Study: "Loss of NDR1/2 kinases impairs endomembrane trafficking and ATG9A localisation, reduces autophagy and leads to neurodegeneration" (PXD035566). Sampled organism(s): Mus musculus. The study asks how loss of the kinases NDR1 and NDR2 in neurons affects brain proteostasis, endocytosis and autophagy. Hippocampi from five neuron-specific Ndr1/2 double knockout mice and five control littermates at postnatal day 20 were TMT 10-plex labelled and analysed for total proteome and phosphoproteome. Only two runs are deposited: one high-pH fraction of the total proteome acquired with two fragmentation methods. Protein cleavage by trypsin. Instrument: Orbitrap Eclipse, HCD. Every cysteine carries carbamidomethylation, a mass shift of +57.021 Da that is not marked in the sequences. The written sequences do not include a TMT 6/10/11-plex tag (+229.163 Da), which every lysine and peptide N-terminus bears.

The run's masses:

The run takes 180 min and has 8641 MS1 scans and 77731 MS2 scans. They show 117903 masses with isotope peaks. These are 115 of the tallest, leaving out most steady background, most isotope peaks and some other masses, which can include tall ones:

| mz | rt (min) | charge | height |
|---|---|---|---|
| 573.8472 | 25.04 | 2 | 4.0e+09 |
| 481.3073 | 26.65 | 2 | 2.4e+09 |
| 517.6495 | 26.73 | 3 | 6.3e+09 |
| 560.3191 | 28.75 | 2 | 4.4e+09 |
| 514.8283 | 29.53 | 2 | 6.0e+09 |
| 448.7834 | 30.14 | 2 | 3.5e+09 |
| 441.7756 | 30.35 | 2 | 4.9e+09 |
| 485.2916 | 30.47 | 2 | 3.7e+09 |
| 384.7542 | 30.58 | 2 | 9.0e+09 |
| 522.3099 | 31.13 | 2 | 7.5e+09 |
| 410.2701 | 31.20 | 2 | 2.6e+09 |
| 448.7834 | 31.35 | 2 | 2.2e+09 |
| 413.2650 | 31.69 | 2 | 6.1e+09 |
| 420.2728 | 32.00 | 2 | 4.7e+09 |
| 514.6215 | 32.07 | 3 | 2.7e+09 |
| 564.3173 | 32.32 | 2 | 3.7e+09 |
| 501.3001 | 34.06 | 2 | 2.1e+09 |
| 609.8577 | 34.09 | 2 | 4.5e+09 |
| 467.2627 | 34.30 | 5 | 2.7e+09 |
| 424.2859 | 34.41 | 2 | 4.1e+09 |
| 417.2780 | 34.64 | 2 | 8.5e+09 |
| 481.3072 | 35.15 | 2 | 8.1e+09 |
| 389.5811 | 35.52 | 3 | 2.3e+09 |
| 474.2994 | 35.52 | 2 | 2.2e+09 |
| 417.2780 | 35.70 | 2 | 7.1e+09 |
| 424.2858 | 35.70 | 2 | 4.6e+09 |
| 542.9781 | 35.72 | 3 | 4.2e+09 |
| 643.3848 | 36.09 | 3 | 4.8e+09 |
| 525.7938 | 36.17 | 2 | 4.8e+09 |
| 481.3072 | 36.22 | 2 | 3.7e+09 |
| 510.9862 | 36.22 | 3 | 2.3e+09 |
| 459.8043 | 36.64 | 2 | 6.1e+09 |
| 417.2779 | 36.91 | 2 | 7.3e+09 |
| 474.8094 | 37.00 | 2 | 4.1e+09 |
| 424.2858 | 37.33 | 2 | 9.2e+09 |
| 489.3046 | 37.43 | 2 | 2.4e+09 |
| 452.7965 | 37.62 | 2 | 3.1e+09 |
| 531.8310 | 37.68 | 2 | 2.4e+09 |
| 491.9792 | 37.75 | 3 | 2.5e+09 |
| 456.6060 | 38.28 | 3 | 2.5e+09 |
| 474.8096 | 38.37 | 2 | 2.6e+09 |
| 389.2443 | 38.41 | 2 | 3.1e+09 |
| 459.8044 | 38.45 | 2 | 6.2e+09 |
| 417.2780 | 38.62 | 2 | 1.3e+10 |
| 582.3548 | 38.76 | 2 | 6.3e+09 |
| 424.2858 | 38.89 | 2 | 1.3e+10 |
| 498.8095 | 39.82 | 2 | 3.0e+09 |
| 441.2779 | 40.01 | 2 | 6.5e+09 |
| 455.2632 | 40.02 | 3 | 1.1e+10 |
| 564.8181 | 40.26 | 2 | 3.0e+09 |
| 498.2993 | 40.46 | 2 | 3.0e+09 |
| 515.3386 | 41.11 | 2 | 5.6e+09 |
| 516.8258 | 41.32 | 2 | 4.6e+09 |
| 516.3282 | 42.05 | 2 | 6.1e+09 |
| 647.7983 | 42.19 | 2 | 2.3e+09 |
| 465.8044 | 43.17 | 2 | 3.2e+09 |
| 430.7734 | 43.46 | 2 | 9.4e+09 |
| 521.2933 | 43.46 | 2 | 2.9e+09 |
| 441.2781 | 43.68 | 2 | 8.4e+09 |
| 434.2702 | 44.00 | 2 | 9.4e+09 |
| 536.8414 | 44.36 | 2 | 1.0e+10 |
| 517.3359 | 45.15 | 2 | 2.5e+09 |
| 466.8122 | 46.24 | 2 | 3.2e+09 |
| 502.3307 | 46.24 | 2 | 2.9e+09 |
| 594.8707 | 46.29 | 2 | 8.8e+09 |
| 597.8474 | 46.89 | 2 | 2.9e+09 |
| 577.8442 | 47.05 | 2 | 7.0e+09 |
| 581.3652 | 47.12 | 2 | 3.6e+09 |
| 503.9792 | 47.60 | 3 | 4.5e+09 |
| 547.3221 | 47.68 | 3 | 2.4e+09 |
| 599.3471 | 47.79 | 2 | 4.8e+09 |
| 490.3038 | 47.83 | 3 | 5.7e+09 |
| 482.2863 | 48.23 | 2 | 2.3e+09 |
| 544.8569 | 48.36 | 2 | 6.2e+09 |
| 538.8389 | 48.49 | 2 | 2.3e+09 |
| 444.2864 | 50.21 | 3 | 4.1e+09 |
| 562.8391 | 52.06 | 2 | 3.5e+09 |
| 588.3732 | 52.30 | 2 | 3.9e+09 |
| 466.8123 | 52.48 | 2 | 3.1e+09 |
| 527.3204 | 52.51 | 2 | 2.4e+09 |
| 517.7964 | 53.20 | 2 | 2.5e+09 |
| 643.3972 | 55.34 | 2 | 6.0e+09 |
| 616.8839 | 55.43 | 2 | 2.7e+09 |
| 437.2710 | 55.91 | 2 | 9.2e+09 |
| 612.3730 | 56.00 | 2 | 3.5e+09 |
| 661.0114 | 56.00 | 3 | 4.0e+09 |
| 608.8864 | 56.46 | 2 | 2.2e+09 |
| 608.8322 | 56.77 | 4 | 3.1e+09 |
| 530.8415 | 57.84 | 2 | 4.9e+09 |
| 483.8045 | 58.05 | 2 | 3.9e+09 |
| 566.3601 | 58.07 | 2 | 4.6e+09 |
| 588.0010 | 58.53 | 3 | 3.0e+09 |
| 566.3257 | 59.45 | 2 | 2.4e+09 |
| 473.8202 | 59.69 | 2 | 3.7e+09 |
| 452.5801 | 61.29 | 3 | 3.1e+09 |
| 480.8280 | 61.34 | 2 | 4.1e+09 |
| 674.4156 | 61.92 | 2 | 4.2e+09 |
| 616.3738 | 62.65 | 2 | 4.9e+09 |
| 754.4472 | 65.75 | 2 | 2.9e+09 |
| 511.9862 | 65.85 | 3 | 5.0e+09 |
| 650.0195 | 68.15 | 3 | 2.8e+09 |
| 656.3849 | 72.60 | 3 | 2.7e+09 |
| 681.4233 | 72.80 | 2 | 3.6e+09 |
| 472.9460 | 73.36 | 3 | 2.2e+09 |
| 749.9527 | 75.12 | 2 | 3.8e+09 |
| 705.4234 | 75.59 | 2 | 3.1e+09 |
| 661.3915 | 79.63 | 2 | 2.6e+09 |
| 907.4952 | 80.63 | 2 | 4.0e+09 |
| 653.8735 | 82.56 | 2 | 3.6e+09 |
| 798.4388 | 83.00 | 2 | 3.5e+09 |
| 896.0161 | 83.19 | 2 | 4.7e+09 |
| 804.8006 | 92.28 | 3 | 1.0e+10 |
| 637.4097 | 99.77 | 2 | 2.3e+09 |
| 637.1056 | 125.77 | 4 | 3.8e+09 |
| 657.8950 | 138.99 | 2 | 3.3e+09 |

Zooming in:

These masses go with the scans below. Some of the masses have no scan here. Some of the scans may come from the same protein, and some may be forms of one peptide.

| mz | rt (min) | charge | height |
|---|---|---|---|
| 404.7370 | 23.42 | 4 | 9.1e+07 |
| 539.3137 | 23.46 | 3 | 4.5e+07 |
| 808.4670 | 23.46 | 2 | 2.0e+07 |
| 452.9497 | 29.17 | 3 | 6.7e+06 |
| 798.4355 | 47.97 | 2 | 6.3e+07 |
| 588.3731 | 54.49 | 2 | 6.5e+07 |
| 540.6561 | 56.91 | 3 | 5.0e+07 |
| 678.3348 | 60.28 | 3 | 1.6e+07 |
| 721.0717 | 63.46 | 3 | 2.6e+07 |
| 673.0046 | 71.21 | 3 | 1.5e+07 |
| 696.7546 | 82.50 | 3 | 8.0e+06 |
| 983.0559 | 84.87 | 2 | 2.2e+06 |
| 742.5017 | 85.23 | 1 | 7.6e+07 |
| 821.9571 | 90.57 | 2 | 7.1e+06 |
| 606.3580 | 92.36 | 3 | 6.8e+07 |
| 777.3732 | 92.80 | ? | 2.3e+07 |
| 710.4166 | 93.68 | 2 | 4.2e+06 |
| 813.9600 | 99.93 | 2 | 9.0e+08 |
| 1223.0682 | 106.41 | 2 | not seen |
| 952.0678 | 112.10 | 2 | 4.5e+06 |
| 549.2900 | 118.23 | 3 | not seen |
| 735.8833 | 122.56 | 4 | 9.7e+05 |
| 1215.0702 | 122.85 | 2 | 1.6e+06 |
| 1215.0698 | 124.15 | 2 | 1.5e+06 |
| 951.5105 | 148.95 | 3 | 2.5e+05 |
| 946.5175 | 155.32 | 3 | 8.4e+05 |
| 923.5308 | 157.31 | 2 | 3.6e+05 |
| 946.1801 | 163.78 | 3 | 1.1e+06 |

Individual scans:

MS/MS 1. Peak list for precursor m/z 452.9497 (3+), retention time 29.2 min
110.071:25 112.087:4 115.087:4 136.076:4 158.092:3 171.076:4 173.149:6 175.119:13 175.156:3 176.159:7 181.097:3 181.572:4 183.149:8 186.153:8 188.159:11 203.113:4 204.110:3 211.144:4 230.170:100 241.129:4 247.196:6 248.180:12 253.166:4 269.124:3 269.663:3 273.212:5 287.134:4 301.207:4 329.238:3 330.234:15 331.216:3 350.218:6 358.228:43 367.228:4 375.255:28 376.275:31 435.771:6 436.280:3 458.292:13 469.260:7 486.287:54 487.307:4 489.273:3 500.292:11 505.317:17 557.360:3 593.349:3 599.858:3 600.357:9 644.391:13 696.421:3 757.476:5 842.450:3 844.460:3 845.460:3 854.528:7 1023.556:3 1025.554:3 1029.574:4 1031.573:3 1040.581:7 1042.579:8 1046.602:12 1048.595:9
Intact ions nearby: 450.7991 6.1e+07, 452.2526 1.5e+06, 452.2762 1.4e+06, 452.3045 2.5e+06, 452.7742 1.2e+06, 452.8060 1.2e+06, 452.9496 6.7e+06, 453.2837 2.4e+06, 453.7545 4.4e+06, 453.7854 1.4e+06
Assigned peaks: 230.170 is intact tag, 486.287 is b(2), 358.228 is b(1), 376.275 is y(1), 505.317 is y(2), 330.234 is a(1), 458.292 is a(2), 644.391 is y(3)-NH3, 854.528 is y(5)-NH3, 469.260 is b(2)-NH3, 757.476 is y(4)-NH3, 112.087 is imm(R-NH3), 487.307 is y(2)-H2O, 253.166 is y(2)++, 436.280 is y(5)++, 331.216 is y(3)++, 696.421 is b(4)
Ranking:
1. QQPLREK [98%]
Source protein: Protein diaphanous homolog 1 (Diaph1, O08808)

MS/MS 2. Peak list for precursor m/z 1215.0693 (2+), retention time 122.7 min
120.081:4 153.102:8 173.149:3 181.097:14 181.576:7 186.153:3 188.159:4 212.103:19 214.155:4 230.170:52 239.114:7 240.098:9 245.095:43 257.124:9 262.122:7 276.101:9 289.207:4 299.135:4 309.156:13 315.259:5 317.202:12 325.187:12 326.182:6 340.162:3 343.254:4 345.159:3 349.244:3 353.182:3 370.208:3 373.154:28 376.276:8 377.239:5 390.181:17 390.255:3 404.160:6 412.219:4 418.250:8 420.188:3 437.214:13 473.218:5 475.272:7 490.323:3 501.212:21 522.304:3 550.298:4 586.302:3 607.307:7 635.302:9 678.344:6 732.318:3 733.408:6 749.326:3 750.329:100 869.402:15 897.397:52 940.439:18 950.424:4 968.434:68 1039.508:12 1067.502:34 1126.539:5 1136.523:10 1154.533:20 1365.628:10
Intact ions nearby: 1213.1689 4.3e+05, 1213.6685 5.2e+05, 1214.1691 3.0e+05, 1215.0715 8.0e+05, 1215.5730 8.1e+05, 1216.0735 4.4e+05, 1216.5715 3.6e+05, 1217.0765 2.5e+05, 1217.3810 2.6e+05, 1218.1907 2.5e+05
Assigned peaks: 750.329 is b(5), 968.434 is b(7), 897.397 is b(6), 230.170 is intact tag, 245.095 is internal-M(ox)P, 1067.502 is b(8), 1154.533 is b(9), 212.103 is internal-PN, 940.439 is a(7), 869.402 is a(6), 317.202 is b(1), 1039.508 is a(8), 325.187 is internal-PNL, 1365.628 is b(11), 1136.523 is b(9)-H2O, 635.302 is b(4), 257.124 is internal-QQ, 418.250 is b(2), 607.307 is a(4), 475.272 is b(3), 1126.539 is a(9), 412.219 is internal-SPNL, 289.207 is a(1), 950.424 is b(7)-H2O, 299.135 is internal-SPN, 120.081 is imm(F), 732.318 is b(5)-H2O, 390.255 is a(2), 370.208 is internal-QQI
Ranking:
1. STGCDFAVSPNLM(ox)PMQQIST [65%]
2. STGCDFAVSPNLMPM(ox)QQIST [35%]
Source protein: Succinyl-CoA:3-ketoacid coenzyme A transferase 1, mitochondrial (Oxct1, Q9D0K2)

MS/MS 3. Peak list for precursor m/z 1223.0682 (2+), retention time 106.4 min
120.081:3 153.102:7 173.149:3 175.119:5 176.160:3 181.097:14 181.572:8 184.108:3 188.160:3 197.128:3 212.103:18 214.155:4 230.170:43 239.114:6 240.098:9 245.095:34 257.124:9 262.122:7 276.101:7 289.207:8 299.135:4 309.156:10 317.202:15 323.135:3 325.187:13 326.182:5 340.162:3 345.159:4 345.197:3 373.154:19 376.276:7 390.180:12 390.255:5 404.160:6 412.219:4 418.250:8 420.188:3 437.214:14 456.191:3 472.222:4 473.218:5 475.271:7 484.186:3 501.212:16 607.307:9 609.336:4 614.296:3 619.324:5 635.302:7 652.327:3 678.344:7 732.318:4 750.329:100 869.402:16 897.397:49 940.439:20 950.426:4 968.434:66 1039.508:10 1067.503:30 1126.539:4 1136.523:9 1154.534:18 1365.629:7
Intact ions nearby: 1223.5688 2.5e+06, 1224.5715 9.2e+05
Assigned peaks: 750.329 is b(5), 968.434 is b(7), 897.397 is b(6), 230.170 is intact tag, 245.095 is internal-M(ox)P, 1067.503 is b(8), 940.439 is a(7), 373.154 is internal-PM(ox)Q, 1154.534 is b(9), 212.103 is internal-PN, 869.402 is a(6), 501.212 is internal-PM(ox)QQ, 317.202 is b(1), 325.187 is internal-PNL, 1039.508 is a(8), 607.307 is a(4), 257.124 is internal-QQ, 1136.523 is b(9)-H2O, 418.250 is b(2), 289.207 is a(1), 1365.629 is b(11), 276.101 is internal-M(ox)Q, 635.302 is b(4), 475.271 is b(3), 404.160 is internal-M(ox)QQ, 390.255 is a(2), 472.222 is internal-PNLM(ox), 732.318 is b(5)-H2O, 1126.539 is a(9), 950.426 is b(7)-H2O, 412.219 is internal-SPNL, 299.135 is internal-SPN, 184.108 is internal-PN-CO, 120.081 is imm(F), 614.296 is internal-PM(ox)QQI
Ranking:
1. STGCDFAVSPNLM(ox)PM(ox)QQIST [99%]
Source protein: Succinyl-CoA:3-ketoacid coenzyme A transferase 1, mitochondrial (Oxct1, Q9D0K2)

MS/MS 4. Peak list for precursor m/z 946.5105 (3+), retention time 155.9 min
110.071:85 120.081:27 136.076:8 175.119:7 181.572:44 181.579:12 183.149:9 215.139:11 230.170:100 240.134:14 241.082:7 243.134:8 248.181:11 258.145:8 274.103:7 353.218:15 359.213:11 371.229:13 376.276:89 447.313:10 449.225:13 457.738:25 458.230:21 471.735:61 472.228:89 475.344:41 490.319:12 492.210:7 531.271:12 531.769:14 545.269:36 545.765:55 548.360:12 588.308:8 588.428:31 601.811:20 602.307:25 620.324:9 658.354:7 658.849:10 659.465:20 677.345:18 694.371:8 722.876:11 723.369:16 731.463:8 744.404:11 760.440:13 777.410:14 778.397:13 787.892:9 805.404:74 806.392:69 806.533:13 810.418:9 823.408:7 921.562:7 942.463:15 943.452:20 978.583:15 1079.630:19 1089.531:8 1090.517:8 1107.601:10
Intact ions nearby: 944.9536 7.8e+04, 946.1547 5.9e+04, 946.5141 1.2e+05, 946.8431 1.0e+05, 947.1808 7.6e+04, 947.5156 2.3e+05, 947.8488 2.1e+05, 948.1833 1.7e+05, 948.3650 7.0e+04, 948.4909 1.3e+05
Assigned peaks: 230.170 is intact tag, 472.228 is b(6)++, 376.276 is y(1), 110.071 is imm(H), 806.392 is b(5), 545.765 is b(7)++, 475.344 is y(2), 588.428 is y(3), 120.081 is imm(F), 602.307 is b(8)++, 659.465 is y(4), 943.452 is b(6), 1079.630 is y(8), 677.345 is b(4), 723.369 is b(10)++, 978.583 is y(7), 778.397 is a(5), 806.533 is y(5), 359.213 is b(1), 215.139 is internal-IT, 658.849 is b(9)++, 787.892 is b(11)++, 620.324 is b(3), 243.134 is internal-LE, 1090.517 is b(7), 274.103 is internal-TGD, 921.562 is y(6), 823.408 is b(12)++
Ranking:
1. EFNGQ(deam)HFILEEAITGDFALVK [70%]
2. other [30%]
Source protein: Succinyl-CoA:3-ketoacid coenzyme A transferase 1, mitochondrial (Oxct1, Q9D0K2), if the peptide is right

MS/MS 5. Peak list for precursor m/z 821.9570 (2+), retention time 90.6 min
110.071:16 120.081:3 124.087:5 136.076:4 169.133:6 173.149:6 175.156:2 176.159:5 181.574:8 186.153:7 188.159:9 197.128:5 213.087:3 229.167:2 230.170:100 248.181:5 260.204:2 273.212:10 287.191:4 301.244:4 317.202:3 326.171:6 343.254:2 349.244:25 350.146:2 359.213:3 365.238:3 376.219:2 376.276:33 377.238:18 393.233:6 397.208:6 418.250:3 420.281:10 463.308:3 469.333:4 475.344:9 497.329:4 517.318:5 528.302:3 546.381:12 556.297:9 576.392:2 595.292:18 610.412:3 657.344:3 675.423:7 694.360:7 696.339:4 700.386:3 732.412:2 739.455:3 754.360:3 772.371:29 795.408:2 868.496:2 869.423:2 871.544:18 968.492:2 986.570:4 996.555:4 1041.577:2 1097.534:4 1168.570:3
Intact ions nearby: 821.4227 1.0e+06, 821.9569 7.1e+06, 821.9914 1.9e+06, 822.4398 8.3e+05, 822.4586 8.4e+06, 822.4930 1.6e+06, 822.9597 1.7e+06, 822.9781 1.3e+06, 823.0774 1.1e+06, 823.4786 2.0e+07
Assigned peaks: none
Ranking: no reliable match

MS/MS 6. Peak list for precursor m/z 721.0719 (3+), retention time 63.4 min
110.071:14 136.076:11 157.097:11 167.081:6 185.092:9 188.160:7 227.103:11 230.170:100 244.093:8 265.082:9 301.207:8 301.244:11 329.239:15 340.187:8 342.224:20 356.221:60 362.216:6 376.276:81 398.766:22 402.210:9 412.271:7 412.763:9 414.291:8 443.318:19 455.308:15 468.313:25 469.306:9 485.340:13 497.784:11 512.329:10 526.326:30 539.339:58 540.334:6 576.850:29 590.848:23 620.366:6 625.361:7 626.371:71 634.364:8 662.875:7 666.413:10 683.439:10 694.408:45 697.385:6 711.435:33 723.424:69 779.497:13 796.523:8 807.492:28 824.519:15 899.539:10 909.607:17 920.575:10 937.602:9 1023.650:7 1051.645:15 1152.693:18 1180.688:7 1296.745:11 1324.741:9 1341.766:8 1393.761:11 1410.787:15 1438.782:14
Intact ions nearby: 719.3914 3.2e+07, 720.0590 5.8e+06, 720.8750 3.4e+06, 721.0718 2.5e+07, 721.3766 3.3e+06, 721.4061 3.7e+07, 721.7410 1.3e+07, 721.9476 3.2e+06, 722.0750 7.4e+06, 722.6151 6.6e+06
Assigned peaks: 230.170 is intact tag, 376.276 is y(1), 626.371 is y(3), 723.424 is y(4), 356.221 is b(4)++, 539.339 is y(2), 694.408 is b(4)-NH3, 711.435 is b(4), 526.326 is b(7)++, 807.492 is b(5)-NH3, 468.313 is b(2)-NH3, 590.848 is b(8)++, 1152.693 is a(8), 909.607 is a(6), 824.519 is b(5), 1410.787 is a(11), 329.239 is b(1), 1051.645 is b(7), 1438.782 is b(11), 485.340 is b(2), 1296.745 is a(10), 227.103 is internal-PE, 301.244 is a(1), 136.076 is imm(Y), 157.097 is internal-PS-CO, 683.439 is a(4), 920.575 is b(6)-NH3, 185.092 is internal-PS, 412.763 is b(5)++, 937.602 is b(6), 1324.741 is b(10), 469.306 is b(6)++, 634.364 is b(9)++, 796.523 is a(5), 244.093 is internal-NE, 340.187 is internal-PEI, 1180.688 is b(8), 662.875 is b(10)++, 1023.650 is a(7), 625.361 is b(9)-H2O++, 362.216 is y(4)++, 167.081 is internal-PS-H2O
Ranking:
1. VRPEIINESGNPSYK [99%]
Source protein: Thioredoxin domain-containing protein 12 (Txndc12, Q9CQU0)

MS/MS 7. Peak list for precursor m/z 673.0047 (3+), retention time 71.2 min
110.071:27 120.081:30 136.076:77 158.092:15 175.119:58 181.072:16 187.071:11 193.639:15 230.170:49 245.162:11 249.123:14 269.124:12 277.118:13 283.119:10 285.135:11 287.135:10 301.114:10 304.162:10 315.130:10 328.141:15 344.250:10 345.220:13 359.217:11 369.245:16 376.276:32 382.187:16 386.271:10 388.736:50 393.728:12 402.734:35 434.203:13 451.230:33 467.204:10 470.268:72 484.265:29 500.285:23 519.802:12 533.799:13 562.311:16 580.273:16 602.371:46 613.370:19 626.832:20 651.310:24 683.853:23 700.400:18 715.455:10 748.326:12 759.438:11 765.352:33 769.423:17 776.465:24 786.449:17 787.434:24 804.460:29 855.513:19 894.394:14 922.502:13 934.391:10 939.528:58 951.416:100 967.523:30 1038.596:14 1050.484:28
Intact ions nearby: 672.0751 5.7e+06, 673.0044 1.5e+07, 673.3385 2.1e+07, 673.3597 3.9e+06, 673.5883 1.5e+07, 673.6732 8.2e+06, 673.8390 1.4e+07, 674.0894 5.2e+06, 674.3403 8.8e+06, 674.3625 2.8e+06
Assigned peaks: 951.416 is y(8), 136.076 is imm(Y), 939.528 is a(6), 175.119 is y(1), 230.170 is intact tag, 402.734 is b(5)++, 765.352 is y(6), 451.230 is y(3), 120.081 is imm(F), 967.523 is b(6), 804.460 is b(5), 484.265 is b(6)++, 1050.484 is y(9), 651.310 is y(5), 787.434 is b(5)-NH3, 776.465 is a(5), 500.285 is b(2)-NH3, 683.853 is b(10)++, 626.832 is b(9)++, 613.370 is b(3)-NH3, 700.400 is b(4)-NH3, 786.449 is b(5)-H2O, 580.273 is y(4), 562.311 is b(8)++, 158.092 is y(1)-NH3, 193.639 is b(1)++, 894.394 is y(7), 249.123 is internal-EF-CO, 277.118 is internal-EF, 533.799 is b(7)++, 434.203 is y(3)-NH3, 748.326 is y(6)-NH3, 393.728 is b(5)-H2O++, 187.071 is internal-GE, 359.217 is b(4)++, 301.114 is internal-GEN, 304.162 is y(2), 315.130 is internal-ENA, 467.204 is y(8)-H2O++, 934.391 is y(8)-NH3, 386.271 is b(1), 287.135 is y(2)-NH3
Ranking:
1. RMISSYVGENAEFER [99%]
Source protein: Succinyl-CoA:3-ketoacid coenzyme A transferase 1, mitochondrial (Oxct1, Q9D0K2)

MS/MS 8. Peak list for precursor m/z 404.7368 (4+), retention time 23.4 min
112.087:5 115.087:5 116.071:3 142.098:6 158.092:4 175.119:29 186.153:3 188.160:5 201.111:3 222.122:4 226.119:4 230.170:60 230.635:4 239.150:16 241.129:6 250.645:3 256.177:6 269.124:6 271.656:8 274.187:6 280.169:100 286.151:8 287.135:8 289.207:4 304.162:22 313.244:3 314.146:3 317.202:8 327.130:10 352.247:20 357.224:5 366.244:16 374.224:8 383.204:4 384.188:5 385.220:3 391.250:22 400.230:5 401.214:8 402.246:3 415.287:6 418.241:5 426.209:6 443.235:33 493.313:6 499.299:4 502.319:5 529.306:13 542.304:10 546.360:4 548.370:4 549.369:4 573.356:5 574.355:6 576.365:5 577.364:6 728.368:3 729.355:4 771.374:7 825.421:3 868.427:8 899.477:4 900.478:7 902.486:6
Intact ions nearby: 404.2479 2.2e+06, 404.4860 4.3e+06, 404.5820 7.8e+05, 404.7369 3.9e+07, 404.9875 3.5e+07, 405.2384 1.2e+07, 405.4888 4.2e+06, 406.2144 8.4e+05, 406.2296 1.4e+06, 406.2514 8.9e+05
Assigned peaks: 280.169 is y(4)++, 230.170 is intact tag, 443.235 is y(8)++, 175.119 is y(1), 304.162 is y(2), 366.244 is b(3)++, 529.306 is b(7)++, 327.130 is internal-PGGD, 542.304 is y(4)-NH3, 374.224 is b(2), 271.656 is y(4)-NH3++, 286.151 is y(2)-H2O, 287.135 is y(2)-NH3, 868.427 is y(8)-NH3, 317.202 is b(1), 771.374 is y(7)-NH3, 256.177 is internal-VR, 415.287 is internal-GK, 400.230 is p-H2O++++, 112.087 is imm(R-NH3), 158.092 is y(1)-NH3, 289.207 is a(1), 230.635 is y(3)++, 222.122 is y(3)-NH3++, 385.220 is internal-VRE
Ranking:
1. SGKPGGDVRER [99%]
Source protein: Succinyl-CoA:3-ketoacid coenzyme A transferase 1, mitochondrial (Oxct1, Q9D0K2)

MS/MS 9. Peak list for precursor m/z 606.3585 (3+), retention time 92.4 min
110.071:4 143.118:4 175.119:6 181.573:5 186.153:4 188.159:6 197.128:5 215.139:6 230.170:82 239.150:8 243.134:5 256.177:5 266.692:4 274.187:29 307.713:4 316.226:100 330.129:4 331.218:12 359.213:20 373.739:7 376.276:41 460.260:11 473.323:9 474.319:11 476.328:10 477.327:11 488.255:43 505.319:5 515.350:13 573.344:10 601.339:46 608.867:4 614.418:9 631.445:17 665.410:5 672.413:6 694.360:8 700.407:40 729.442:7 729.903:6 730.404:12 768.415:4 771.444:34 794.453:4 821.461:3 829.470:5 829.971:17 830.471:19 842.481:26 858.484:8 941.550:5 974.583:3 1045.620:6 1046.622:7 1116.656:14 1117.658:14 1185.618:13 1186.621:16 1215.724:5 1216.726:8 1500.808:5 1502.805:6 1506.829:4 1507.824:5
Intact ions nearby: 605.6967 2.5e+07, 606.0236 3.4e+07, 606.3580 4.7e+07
Assigned peaks: none
Ranking: unassigned
Several fragments fit a peptide of similar m/z: EELVAAVEDVRK (3+, m/z 606.02): 376.276 is y(1), 488.255 is b(2), 601.339 is b(3), 631.445 is y(3), 700.407 is b(4), 771.444 is b(5), 842.481 is b(6), 941.550 is b(7), 974.583 is y(6), 1045.620 is y(7), 1116.656 is y(8), 1185.618 is b(9), 1215.724 is y(9)

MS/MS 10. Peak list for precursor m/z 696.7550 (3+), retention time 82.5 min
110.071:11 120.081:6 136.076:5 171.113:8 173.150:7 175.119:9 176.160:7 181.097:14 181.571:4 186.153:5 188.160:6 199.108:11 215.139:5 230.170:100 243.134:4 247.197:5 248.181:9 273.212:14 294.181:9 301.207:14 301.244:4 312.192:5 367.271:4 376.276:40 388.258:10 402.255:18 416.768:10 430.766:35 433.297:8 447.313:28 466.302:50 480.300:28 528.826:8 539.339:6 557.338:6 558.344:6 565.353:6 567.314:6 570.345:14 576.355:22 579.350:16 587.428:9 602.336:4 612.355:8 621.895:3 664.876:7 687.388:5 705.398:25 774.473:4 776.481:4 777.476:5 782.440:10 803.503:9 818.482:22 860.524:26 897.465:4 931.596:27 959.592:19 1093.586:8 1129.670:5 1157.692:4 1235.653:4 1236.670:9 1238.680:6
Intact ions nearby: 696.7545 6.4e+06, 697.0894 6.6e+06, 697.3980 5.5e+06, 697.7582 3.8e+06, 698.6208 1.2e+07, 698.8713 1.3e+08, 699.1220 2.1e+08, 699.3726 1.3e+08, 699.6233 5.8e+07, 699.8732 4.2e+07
Assigned peaks: 230.170 is intact tag, 376.276 is y(1), 430.766 is b(4)++, 480.300 is b(5)++, 447.313 is y(2), 931.596 is a(5), 860.524 is b(4), 705.398 is y(4), 576.355 is y(3), 818.482 is y(5), 959.592 is b(5), 402.255 is b(3)++, 579.350 is b(7)++, 181.097 is internal-PT-H2O, 570.345 is b(7)-H2O++, 199.108 is internal-PT, 587.428 is b(1), 803.503 is b(3), 294.181 is internal-PTI-H2O, 171.113 is internal-PT-CO, 528.826 is b(6)++, 558.344 is y(3)-H2O, 687.388 is y(4)-H2O, 1129.670 is y(8), 215.139 is internal-TI, 312.192 is internal-PTI, 243.134 is internal-LE, 1157.692 is b(7)
Ranking:
1. KSEGVPTILEEAK [99%]
Source protein: Protein diaphanous homolog 1 (Diaph1, O08808)
Probably mixed in: APVDGWYK (2+, m/z 697.40): 539.339 is y(2), 612.355 is b(4), 782.440 is y(4), 897.465 is y(5), 1093.586 is y(7)

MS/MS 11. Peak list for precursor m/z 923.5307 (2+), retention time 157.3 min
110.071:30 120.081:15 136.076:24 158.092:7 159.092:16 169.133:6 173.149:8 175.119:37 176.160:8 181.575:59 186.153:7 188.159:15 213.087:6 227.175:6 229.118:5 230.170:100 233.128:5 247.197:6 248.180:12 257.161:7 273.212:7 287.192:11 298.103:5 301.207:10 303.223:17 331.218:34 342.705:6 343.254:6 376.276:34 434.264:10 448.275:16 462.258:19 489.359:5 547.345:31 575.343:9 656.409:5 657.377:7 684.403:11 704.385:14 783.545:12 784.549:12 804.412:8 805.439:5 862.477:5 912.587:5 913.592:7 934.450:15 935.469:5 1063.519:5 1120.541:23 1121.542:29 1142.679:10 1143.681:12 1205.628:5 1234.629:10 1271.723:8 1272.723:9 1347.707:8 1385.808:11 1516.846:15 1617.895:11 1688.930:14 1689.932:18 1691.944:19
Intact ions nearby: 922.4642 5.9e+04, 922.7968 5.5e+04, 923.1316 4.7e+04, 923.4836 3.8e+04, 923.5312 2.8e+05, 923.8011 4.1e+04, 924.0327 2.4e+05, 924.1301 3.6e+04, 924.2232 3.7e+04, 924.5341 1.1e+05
Assigned peaks: 230.170 is intact tag, 175.119 is y(1), 331.218 is b(1), 547.345 is a(3), 1121.542 is b(8) iso1, 1120.541 is b(8), 462.258 is b(2), 303.223 is a(1), 704.385 is b(4), 784.549 is y(7) iso1, 783.545 is y(7), 1143.681 is y(10) iso1, 434.264 is a(2), 1142.679 is y(10), 575.343 is b(3), 1272.723 is y(11) iso1, 1271.723 is y(11), 257.161 is y(2)-NH3, 158.092 is y(1)-NH3, 912.587 is y(8), 1063.519 is b(7), 805.439 is b(5)
Ranking:
1. TMLETEEGILLLVR [99%]
Source protein: Protein diaphanous homolog 1 (Diaph1, O08808)

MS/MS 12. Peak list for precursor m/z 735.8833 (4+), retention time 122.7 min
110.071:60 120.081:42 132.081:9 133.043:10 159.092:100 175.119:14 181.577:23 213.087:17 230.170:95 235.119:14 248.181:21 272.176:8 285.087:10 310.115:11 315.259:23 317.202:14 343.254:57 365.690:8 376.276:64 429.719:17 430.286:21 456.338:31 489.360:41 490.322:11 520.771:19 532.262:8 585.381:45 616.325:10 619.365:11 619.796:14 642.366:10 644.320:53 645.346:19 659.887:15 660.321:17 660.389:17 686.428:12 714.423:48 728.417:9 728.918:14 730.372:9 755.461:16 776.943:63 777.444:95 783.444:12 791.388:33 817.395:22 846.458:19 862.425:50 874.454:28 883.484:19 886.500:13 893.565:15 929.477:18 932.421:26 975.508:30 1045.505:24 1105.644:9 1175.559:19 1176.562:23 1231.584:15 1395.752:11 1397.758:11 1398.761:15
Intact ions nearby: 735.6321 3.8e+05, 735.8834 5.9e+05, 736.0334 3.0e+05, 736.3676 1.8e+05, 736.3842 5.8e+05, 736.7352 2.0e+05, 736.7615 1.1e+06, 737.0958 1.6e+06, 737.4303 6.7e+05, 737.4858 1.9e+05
Assigned peaks: 159.092 is imm(W), 777.444 is y(12)++ iso1, 230.170 is intact tag, 376.276 is y(1), 776.943 is y(12)++, 110.071 is imm(H), 343.254 is b(1), 714.423 is b(4), 585.381 is b(3), 120.081 is imm(F), 489.360 is y(2), 456.338 is b(2), 874.454 is b(5), 1176.562 is b(7) iso1, 315.259 is a(1), 1175.559 is b(7), 846.458 is a(5), 660.321 is internal-PDPHGR, 660.389 is y(10)++ iso1, 213.087 is internal-DP, 893.565 is y(6), 659.887 is y(10)++, 728.918 is y(11)++ iso1, 235.119 is internal-PH, 686.428 is a(4), 133.043 is imm(C(cam)), 1105.644 is y(8), 728.417 is y(11)++
Ranking:
1. LLEECWDPDPHGRPDFGSILK as its M+1 isotope [99%]
Source protein: Mitogen-activated protein kinase kinase kinase 10 (Map3k10, Q66L42)

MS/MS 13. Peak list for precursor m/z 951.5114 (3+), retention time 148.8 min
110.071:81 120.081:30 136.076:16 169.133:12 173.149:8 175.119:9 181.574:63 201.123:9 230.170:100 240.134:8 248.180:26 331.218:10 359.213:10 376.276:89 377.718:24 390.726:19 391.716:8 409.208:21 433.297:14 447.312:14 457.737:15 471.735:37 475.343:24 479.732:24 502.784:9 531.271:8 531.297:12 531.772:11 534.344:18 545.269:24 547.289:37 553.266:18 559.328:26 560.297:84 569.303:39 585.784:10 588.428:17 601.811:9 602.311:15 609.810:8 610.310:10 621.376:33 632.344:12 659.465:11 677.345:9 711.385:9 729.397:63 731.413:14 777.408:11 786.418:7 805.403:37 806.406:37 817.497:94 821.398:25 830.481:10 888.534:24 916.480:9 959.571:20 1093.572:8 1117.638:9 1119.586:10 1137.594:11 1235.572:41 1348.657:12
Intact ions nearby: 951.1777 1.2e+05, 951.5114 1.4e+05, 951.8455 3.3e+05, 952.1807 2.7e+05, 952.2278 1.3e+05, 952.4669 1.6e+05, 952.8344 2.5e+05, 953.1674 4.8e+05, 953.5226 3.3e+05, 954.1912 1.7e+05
Assigned peaks: 230.170 is intact tag, 376.276 is y(1), 110.071 is imm(H), 806.406 is b(5) iso1, 805.403 is b(5), 120.081 is imm(F), 475.343 is y(2), 479.732 is b(6)++, 553.266 is b(7)++, 588.428 is y(3), 602.311 is b(3)-H2O, 659.465 is y(4), 777.408 is a(5), 331.218 is a(1), 359.213 is b(1), 610.310 is b(8)++ iso1, 677.345 is b(4), 609.810 is b(8)++
Ranking:
1. EFNGQH(ox)FILEEAITGDFALVK [55%]
2. other [45%]
Source protein: Succinyl-CoA:3-ketoacid coenzyme A transferase 1, mitochondrial (Oxct1, Q9D0K2), if the peptide is right

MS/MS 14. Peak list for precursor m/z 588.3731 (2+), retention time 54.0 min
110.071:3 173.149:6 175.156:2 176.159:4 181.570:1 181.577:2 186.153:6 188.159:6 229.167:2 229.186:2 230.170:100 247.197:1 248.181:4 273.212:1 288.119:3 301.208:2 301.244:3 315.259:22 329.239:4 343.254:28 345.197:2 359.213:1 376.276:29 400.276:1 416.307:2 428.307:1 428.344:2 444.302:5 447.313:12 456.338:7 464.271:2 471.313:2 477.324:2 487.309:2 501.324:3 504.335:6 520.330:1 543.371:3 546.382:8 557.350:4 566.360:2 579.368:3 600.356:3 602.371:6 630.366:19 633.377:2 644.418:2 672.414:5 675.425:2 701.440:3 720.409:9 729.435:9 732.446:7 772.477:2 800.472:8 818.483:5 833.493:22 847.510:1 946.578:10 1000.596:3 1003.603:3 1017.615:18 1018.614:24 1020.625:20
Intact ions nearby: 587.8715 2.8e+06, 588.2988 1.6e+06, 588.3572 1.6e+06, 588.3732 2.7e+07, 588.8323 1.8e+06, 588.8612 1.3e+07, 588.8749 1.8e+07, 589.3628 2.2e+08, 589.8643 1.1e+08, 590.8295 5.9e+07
Assigned peaks: 230.170 is intact tag, 376.276 is y(1), 343.254 is b(1), 315.259 is a(1), 833.493 is y(6), 630.366 is b(4), 447.313 is y(2), 729.435 is b(5), 800.472 is b(6), 546.382 is y(3), 732.446 is y(5), 602.371 is a(4), 444.302 is b(2), 501.324 is b(3), 701.440 is a(5), 288.119 is internal-TGE, 579.368 is p-H2O++, 772.477 is a(6), 675.425 is y(4), 416.307 is a(2)
Ranking:
1. LTGEVAK [99%]
Source protein: Protein diaphanous homolog 1 (Diaph1, O08808)

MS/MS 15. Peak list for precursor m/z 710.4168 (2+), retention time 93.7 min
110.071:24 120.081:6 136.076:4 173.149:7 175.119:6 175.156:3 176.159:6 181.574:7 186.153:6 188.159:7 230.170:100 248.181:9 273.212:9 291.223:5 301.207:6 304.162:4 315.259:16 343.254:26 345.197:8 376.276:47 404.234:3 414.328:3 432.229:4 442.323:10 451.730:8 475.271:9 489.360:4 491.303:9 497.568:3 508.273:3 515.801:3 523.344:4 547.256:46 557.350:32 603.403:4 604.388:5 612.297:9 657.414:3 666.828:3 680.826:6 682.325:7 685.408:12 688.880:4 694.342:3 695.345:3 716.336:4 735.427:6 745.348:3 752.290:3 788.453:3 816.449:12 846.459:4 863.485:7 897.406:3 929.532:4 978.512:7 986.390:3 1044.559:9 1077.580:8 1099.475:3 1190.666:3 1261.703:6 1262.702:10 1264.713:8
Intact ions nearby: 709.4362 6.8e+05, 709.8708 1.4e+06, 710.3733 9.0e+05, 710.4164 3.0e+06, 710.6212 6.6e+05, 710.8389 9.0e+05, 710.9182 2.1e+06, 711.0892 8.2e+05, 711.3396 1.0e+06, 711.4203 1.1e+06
Assigned peaks: 230.170 is intact tag, 376.276 is y(1), 557.350 is b(3), 343.254 is b(1), 315.259 is a(1), 685.408 is b(4), 816.449 is b(5), 442.323 is b(2), 491.303 is y(2), 1044.559 is b(7), 1077.580 is y(7), 863.485 is y(5), 978.512 is y(6), 735.427 is y(4), 604.388 is y(3), 846.459 is y(5)-NH3, 929.532 is b(6), 788.453 is a(5), 414.328 is a(2), 657.414 is a(4)
Ranking:
1. LVDQMIDK [99%]
Source protein: Protein diaphanous homolog 1 (Diaph1, O08808)

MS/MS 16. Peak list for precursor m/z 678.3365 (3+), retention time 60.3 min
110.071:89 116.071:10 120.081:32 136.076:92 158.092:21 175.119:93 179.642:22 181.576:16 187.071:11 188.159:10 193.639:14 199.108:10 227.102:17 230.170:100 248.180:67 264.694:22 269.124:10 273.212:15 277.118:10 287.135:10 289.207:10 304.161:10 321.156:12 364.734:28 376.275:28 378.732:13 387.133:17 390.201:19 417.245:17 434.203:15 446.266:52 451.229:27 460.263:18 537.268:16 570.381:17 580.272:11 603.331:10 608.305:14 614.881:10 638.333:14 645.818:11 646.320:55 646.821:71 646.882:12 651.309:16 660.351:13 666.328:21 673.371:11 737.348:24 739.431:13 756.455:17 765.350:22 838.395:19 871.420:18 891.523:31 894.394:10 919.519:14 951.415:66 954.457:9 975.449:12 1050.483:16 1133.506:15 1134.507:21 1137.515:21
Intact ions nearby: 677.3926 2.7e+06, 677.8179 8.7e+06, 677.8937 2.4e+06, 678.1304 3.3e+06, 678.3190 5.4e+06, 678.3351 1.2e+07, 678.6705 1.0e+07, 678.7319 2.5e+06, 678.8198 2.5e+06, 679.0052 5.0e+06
Against scan 7, this peptide measures about 16.00 Da heavier. Recurring here: scan 7's y(2), y(3), y(4), y(5), y(6), y(7), y(8) and y(9).
Assigned peaks: 230.170 is intact tag, 175.119 is y(1), 136.076 is imm(Y), 951.415 is y(8), 120.081 is imm(F), 451.229 is y(3), 765.350 is y(6), 158.092 is y(1)-NH3, 756.455 is b(5)-CH4SO, 651.309 is y(5), 1050.483 is y(9), 434.203 is y(3)-NH3, 193.639 is b(1)++, 919.519 is b(6)-CH4SO, 580.272 is y(4), 304.161 is y(2), 287.135 is y(2)-NH3, 894.394 is y(7)
Ranking:
1. RM(ox)ISSYVGENAEFER [99%]
Source protein: Succinyl-CoA:3-ketoacid coenzyme A transferase 1, mitochondrial (Oxct1, Q9D0K2)

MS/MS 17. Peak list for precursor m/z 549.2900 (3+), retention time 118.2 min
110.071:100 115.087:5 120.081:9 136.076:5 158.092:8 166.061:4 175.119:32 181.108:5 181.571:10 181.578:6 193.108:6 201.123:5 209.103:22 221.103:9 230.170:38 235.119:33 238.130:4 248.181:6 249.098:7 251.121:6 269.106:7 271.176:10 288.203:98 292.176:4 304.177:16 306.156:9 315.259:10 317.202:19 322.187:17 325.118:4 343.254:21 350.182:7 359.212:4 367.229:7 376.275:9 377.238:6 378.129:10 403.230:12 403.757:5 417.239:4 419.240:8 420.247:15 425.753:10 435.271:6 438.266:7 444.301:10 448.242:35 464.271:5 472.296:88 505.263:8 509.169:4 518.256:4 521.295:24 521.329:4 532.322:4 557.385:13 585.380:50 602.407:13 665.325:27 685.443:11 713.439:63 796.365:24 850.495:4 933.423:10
Assigned peaks: 110.071 is imm(H), 288.203 is y(2), 472.296 is b(2), 713.439 is b(4), 585.380 is b(3), 230.170 is intact tag, 175.119 is y(1), 665.325 is y(5), 796.365 is y(6), 343.254 is b(1), 557.385 is a(3), 403.230 is y(3), 685.443 is a(4), 271.176 is y(2)-NH3, 933.423 is y(7), 378.129 is internal-FDD, 425.753 is b(5)++, 444.301 is a(2), 315.259 is a(1), 120.081 is imm(F), 158.092 is y(1)-NH3, 269.106 is internal-HM, 251.121 is y(4)-NH3++, 417.239 is b(5)-NH3++, 509.169 is internal-MFDD, 518.256 is y(4), 850.495 is b(5)
Ranking:
1. LEIQHMFDDLR [99%]
Source protein: Mitogen-activated protein kinase kinase kinase 10 (Map3k10, Q66L42)

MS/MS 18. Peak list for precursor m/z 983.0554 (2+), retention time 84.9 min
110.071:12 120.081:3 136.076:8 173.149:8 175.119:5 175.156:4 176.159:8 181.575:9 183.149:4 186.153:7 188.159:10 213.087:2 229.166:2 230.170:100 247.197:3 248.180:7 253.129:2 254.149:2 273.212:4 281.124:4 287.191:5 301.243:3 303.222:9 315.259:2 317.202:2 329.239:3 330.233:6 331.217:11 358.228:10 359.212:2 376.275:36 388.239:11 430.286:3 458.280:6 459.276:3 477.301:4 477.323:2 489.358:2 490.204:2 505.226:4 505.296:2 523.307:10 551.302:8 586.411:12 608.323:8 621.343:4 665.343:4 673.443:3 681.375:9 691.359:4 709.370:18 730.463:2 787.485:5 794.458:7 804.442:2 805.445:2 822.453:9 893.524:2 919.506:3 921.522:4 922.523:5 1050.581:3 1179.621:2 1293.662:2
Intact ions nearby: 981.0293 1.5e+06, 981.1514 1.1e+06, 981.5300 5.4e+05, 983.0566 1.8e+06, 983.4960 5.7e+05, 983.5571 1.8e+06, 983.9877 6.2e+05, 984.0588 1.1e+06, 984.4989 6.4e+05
Assigned peaks: 230.170 is intact tag, 376.275 is y(1), 709.370 is b(5), 586.411 is y(3), 331.217 is b(1), 388.239 is b(2), 523.307 is a(3), 303.222 is a(1), 822.453 is b(6), 681.375 is a(5), 551.302 is b(3), 608.323 is b(4), 136.076 is imm(Y), 794.458 is a(6), 787.485 is y(6), 921.522 is b(7), 691.359 is b(5)-H2O, 673.443 is y(4), 730.463 is y(5), 804.442 is b(6)-H2O, 893.524 is a(7), 489.358 is y(2)
Ranking:
1. TGYGTLVQEGGSPIK [99%]
Source protein: Succinyl-CoA:3-ketoacid coenzyme A transferase 1, mitochondrial (Oxct1, Q9D0K2)

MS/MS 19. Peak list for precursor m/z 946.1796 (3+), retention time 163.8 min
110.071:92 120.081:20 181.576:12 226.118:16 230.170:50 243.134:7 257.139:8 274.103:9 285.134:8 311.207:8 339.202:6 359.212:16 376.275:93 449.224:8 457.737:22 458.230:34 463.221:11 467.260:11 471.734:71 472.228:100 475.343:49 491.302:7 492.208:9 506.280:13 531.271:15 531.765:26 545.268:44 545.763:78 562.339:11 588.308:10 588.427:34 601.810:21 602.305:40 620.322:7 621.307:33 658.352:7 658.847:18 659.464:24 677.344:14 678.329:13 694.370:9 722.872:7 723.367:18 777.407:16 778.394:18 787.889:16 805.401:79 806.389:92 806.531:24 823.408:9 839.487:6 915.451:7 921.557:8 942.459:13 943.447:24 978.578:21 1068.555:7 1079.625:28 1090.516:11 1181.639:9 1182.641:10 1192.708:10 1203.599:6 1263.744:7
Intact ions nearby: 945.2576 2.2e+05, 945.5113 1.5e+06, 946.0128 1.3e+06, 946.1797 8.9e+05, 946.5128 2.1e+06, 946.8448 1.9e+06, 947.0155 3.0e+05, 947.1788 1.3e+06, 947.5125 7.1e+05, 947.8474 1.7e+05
Assigned peaks: 376.275 is y(1), 110.071 is imm(H), 805.401 is b(5), 471.734 is b(6)++, 230.170 is intact tag, 475.343 is y(2), 545.268 is b(7)++, 588.427 is y(3), 1079.625 is y(8), 659.464 is y(4), 806.531 is y(5), 978.578 is y(7), 601.810 is b(8)++, 120.081 is imm(F), 778.394 is b(11)-H2O++, 359.212 is b(1), 777.407 is a(5), 677.344 is b(4), 942.459 is b(6), 506.280 is b(2), 463.221 is b(6)-NH3++, 1192.708 is y(9), 274.103 is internal-TGD, 921.557 is y(6), 257.139 is internal-HF-CO, 285.134 is internal-HF, 243.134 is internal-LE, 722.872 is b(10)++, 658.352 is b(9)++, 1263.744 is y(10), 620.322 is b(3)
Ranking:
1. EFNGQHFILEEAITGDFALVK [99%]
Source protein: Succinyl-CoA:3-ketoacid coenzyme A transferase 1, mitochondrial (Oxct1, Q9D0K2)

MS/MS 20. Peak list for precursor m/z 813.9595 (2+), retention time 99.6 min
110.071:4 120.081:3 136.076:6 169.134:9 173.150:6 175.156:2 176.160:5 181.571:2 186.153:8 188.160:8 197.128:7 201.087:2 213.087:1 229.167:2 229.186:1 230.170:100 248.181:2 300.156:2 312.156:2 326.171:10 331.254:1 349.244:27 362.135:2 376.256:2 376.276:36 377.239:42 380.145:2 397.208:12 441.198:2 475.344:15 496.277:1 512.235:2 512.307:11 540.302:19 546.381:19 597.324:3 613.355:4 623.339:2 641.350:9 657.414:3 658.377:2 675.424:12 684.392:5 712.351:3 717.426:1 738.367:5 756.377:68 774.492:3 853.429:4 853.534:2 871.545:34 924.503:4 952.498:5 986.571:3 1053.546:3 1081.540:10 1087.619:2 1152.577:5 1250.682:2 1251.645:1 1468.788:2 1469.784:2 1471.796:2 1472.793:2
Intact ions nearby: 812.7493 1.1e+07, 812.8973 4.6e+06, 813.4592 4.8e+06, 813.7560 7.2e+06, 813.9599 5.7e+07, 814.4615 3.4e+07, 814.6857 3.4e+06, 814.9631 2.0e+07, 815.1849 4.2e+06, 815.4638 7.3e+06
Assigned peaks: 230.170 is intact tag, 756.377 is b(4), 377.239 is b(1), 376.276 is y(1), 871.545 is y(6), 349.244 is a(1), 546.381 is y(3), 540.302 is b(2), 475.344 is y(2), 397.208 is internal-PVEA, 675.424 is y(4), 512.307 is a(2), 326.171 is internal-PVE, 1081.540 is b(7), 641.350 is b(3), 169.134 is internal-PV-CO, 197.128 is internal-PV, 136.076 is imm(Y), 952.498 is b(6), 738.367 is b(4)-H2O, 1152.577 is b(8), 613.355 is a(3), 853.429 is b(5), 924.503 is a(6), 120.081 is imm(F), 657.414 is y(4)-H2O, 774.492 is y(5), 1053.546 is a(7), 986.571 is y(7), 380.145 is internal-YTD, 1087.619 is y(8), 623.339 is b(3)-H2O, 300.156 is internal-VEA, 362.135 is internal-YTD-H2O, 441.198 is internal-DPVE, 1250.682 is y(9), 312.156 is internal-DPV, 853.534 is y(6)-H2O, 201.087 is internal-EA, 1251.645 is b(9), 496.277 is internal-PVEAV, 213.087 is internal-DP
Ranking:
1. FYTDPVEAVK [99%]
Source protein: Succinyl-CoA:3-ketoacid coenzyme A transferase 1, mitochondrial (Oxct1, Q9D0K2)

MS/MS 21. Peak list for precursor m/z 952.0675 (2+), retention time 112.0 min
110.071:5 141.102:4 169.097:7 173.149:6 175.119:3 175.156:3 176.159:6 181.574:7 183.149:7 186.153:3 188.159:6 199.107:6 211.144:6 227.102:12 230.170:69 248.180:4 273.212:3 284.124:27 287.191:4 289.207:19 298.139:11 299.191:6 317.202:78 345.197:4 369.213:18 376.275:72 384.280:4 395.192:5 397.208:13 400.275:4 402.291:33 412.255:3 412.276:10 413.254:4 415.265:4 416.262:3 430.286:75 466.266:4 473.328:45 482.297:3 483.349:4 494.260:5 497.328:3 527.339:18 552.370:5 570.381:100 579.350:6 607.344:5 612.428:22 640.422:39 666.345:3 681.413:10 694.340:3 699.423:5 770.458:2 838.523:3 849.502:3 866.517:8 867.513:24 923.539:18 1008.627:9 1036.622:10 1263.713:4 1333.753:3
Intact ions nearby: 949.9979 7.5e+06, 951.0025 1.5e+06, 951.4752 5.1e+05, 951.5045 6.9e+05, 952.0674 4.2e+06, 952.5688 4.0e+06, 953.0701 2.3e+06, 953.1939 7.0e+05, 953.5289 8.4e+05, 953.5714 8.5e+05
Assigned peaks: 570.381 is y(3), 317.202 is b(1), 430.286 is b(2), 376.275 is y(1), 230.170 is intact tag, 473.328 is y(2), 640.422 is b(4), 402.291 is a(2), 284.124 is internal-PEG, 867.513 is y(6), 612.428 is a(4), 289.207 is a(1), 923.539 is b(7), 527.339 is b(3), 397.208 is internal-LPEG, 227.102 is internal-PE, 298.139 is internal-PAE, 681.413 is y(4)-H2O, 412.276 is b(2)-H2O, 1036.622 is b(8), 1008.627 is a(8), 866.517 is b(6), 169.097 is internal-PA, 183.149 is internal-LP-CO, 199.107 is internal-PE-CO, 211.144 is internal-LP, 552.370 is y(3)-H2O, 494.260 is internal-PLPEG, 699.423 is y(4), 607.344 is internal-PLPEGL, 395.192 is internal-PAEP, 1263.713 is y(10), 141.102 is internal-PA-CO, 1333.753 is b(11), 838.523 is a(6), 849.502 is y(6)-H2O, 770.458 is y(5)
Ranking:
1. SLPLPEGLPAEPPK [99%]
Source protein: Proline-rich transmembrane protein 3 (Prrt3, Q6PE13)

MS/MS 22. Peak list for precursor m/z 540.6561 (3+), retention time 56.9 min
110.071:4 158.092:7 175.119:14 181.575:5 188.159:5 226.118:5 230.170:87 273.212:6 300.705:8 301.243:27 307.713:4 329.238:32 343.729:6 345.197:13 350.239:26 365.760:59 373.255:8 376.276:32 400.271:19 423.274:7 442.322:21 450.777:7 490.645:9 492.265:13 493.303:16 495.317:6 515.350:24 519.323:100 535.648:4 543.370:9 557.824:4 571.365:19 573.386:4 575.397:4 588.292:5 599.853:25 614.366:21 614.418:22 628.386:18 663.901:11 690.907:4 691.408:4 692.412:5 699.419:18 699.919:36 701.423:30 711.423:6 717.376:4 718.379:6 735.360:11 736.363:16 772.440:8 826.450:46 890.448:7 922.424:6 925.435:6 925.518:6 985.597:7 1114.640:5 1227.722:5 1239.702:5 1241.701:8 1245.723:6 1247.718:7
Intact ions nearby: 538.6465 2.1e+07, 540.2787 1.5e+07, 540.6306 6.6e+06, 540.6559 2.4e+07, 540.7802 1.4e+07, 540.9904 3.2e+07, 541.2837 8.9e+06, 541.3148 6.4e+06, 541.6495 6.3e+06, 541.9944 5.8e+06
Assigned peaks: 519.323 is p-CH4SO+++, 230.170 is intact tag, 365.760 is y(4)++, 826.450 is b(6)-CH4SO, 329.238 is b(1), 376.276 is y(1), 301.243 is a(1), 515.350 is y(2)-NH3, 614.418 is y(3)-NH3, 442.322 is b(2), 571.365 is b(3), 628.386 is b(4), 543.370 is a(3), 423.274 is y(5)++, 985.597 is y(7)-CH4SO, 890.448 is b(6), 925.518 is b(7)-CH4SO, 711.423 is b(5)-CH4SO, 1227.722 is y(9)-CH4SO, 1114.640 is y(8)-CH4SO, 307.713 is y(3)-NH3++
Ranking:
1. VLEGM(ox)DVVRK [99%]
Source protein: Peptidyl-prolyl cis-trans isomerase B (Ppib, P24369)

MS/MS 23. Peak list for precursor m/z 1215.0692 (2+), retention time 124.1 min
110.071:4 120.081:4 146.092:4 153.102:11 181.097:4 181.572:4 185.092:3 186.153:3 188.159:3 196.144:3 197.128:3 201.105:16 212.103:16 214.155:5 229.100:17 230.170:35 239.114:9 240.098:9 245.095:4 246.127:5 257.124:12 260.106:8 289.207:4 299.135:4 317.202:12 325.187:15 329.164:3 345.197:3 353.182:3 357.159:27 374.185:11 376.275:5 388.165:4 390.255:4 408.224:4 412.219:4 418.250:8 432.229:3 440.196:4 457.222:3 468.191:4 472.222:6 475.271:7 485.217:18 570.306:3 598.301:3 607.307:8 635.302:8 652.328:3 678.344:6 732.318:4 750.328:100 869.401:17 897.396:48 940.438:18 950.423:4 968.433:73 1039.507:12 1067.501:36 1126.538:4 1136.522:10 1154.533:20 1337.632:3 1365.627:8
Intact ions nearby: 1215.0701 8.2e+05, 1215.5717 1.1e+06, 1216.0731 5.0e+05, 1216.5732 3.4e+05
Against scan 3, the neutral mass is about 16.00 Da lighter. Recurring here: that scan's b(3), b(4), b(5), b(6), b(7), b(8), b(9) and b(11).
Assigned peaks: 750.328 is b(5), 968.433 is b(7), 897.396 is b(6), 1067.501 is b(8), 230.170 is intact tag, 357.159 is internal-PMQ, 1154.533 is b(9), 485.217 is internal-PMQQ, 940.438 is a(7), 229.100 is internal-PM, 869.401 is a(6), 212.103 is internal-PN, 201.105 is internal-PM-CO, 325.187 is internal-PNL, 317.202 is b(1), 257.124 is internal-QQ, 1039.507 is a(8), 1136.522 is b(9)-H2O, 418.250 is b(2), 1365.627 is b(11), 607.307 is a(4), 635.302 is b(4), 260.106 is internal-MQ, 475.271 is b(3), 472.222 is internal-PNLM(ox), 120.081 is imm(F), 950.423 is b(7)-H2O, 412.219 is internal-SPNL, 289.207 is a(1), 299.135 is internal-SPN, 388.165 is internal-MQQ, 1126.538 is a(9), 390.255 is a(2), 245.095 is internal-M(ox)P, 732.318 is b(5)-H2O, 598.301 is internal-PMQQI, 1337.632 is a(11), 185.092 is internal-SP
Ranking:
1. STGCDFAVSPNLM(ox)PMQQIST [65%]
2. STGCDFAVSPNLMPM(ox)QQIST [35%]
Source protein: Succinyl-CoA:3-ketoacid coenzyme A transferase 1, mitochondrial (Oxct1, Q9D0K2)

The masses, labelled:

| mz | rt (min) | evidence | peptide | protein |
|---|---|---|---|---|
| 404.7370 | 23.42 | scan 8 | SGKPGGDVRER | Oxct1 |
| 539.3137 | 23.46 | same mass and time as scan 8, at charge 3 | SGKPGGDVRER | Oxct1 |
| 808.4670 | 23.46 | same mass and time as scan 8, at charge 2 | SGKPGGDVRER | Oxct1 |
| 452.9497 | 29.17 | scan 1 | QQPLREK | Diaph1 |
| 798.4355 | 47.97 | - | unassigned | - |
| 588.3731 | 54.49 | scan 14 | LTGEVAK | Diaph1 |
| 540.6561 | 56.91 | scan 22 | VLEGM(ox)DVVRK | Ppib |
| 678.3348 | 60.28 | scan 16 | RM(ox)ISSYVGENAEFER | Oxct1 |
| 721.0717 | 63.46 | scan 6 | VRPEIINESGNPSYK | Txndc12 |
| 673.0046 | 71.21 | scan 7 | RMISSYVGENAEFER | Oxct1 |
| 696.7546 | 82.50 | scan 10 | KSEGVPTILEEAK | Diaph1 |
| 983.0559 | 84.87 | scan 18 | TGYGTLVQEGGSPIK | Oxct1 |
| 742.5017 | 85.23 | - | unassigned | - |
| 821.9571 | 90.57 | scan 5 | unassigned | - |
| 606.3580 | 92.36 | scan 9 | unassigned | - |
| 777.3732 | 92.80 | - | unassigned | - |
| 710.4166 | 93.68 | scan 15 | LVDQMIDK | Diaph1 |
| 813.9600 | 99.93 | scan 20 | FYTDPVEAVK | Oxct1 |
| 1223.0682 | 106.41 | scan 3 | STGCDFAVSPNLM(ox)PM(ox)QQIST | Oxct1 |
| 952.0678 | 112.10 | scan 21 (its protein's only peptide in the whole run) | SLPLPEGLPAEPPK | Prrt3 (rests on one peptide) |
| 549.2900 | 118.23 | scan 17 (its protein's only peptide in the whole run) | LEIQHMFDDLR | Map3k10 (rests on one peptide) |
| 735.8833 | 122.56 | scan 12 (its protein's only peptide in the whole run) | LLEECWDPDPHGRPDFGSILK as its M+1 isotope | Map3k10 (rests on one peptide) |
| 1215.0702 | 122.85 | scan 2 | STGCDFAVSPNLM(ox)PMQQIST (site uncertain) | Oxct1 |
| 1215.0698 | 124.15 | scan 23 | STGCDFAVSPNLM(ox)PMQQIST (site uncertain) | Oxct1 |
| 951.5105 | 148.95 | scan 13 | EFNGQH(ox)FILEEAITGDFALVK (uncertain) | Oxct1, if the peptide is right |
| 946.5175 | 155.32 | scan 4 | EFNGQ(deam)HFILEEAITGDFALVK (uncertain) | Oxct1, if the peptide is right |
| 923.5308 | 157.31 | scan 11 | TMLETEEGILLLVR | Diaph1 |
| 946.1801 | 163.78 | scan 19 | EFNGQHFILEEAITGDFALVK | Oxct1 |

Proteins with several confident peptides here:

- Scans 1, 10, 11, 14 and 15: 5 peptides of Protein diaphanous homolog 1 (Diaph1, O08808). These scans cover residues 101-107, 224-237, 455-462, 535-541 and 1236-1248 of its 1255 residues.
- Scans 2, 3, 7, 8, 16, 18, 19, 20 and 23: 6 peptides of Succinyl-CoA:3-ketoacid coenzyme A transferase 1, mitochondrial (Oxct1, Q9D0K2). These scans cover residues 42-51, 110-124, 159-173, 191-211, 294-304 and 501-520 of its 520 residues. Scans 4 and 13 may belong here too.
- Scans 12 and 17: 2 peptides of Mitogen-activated protein kinase kinase kinase 10 (Map3k10, Q66L42). These scans cover residues 335-355 and 382-392 of its 940 residues.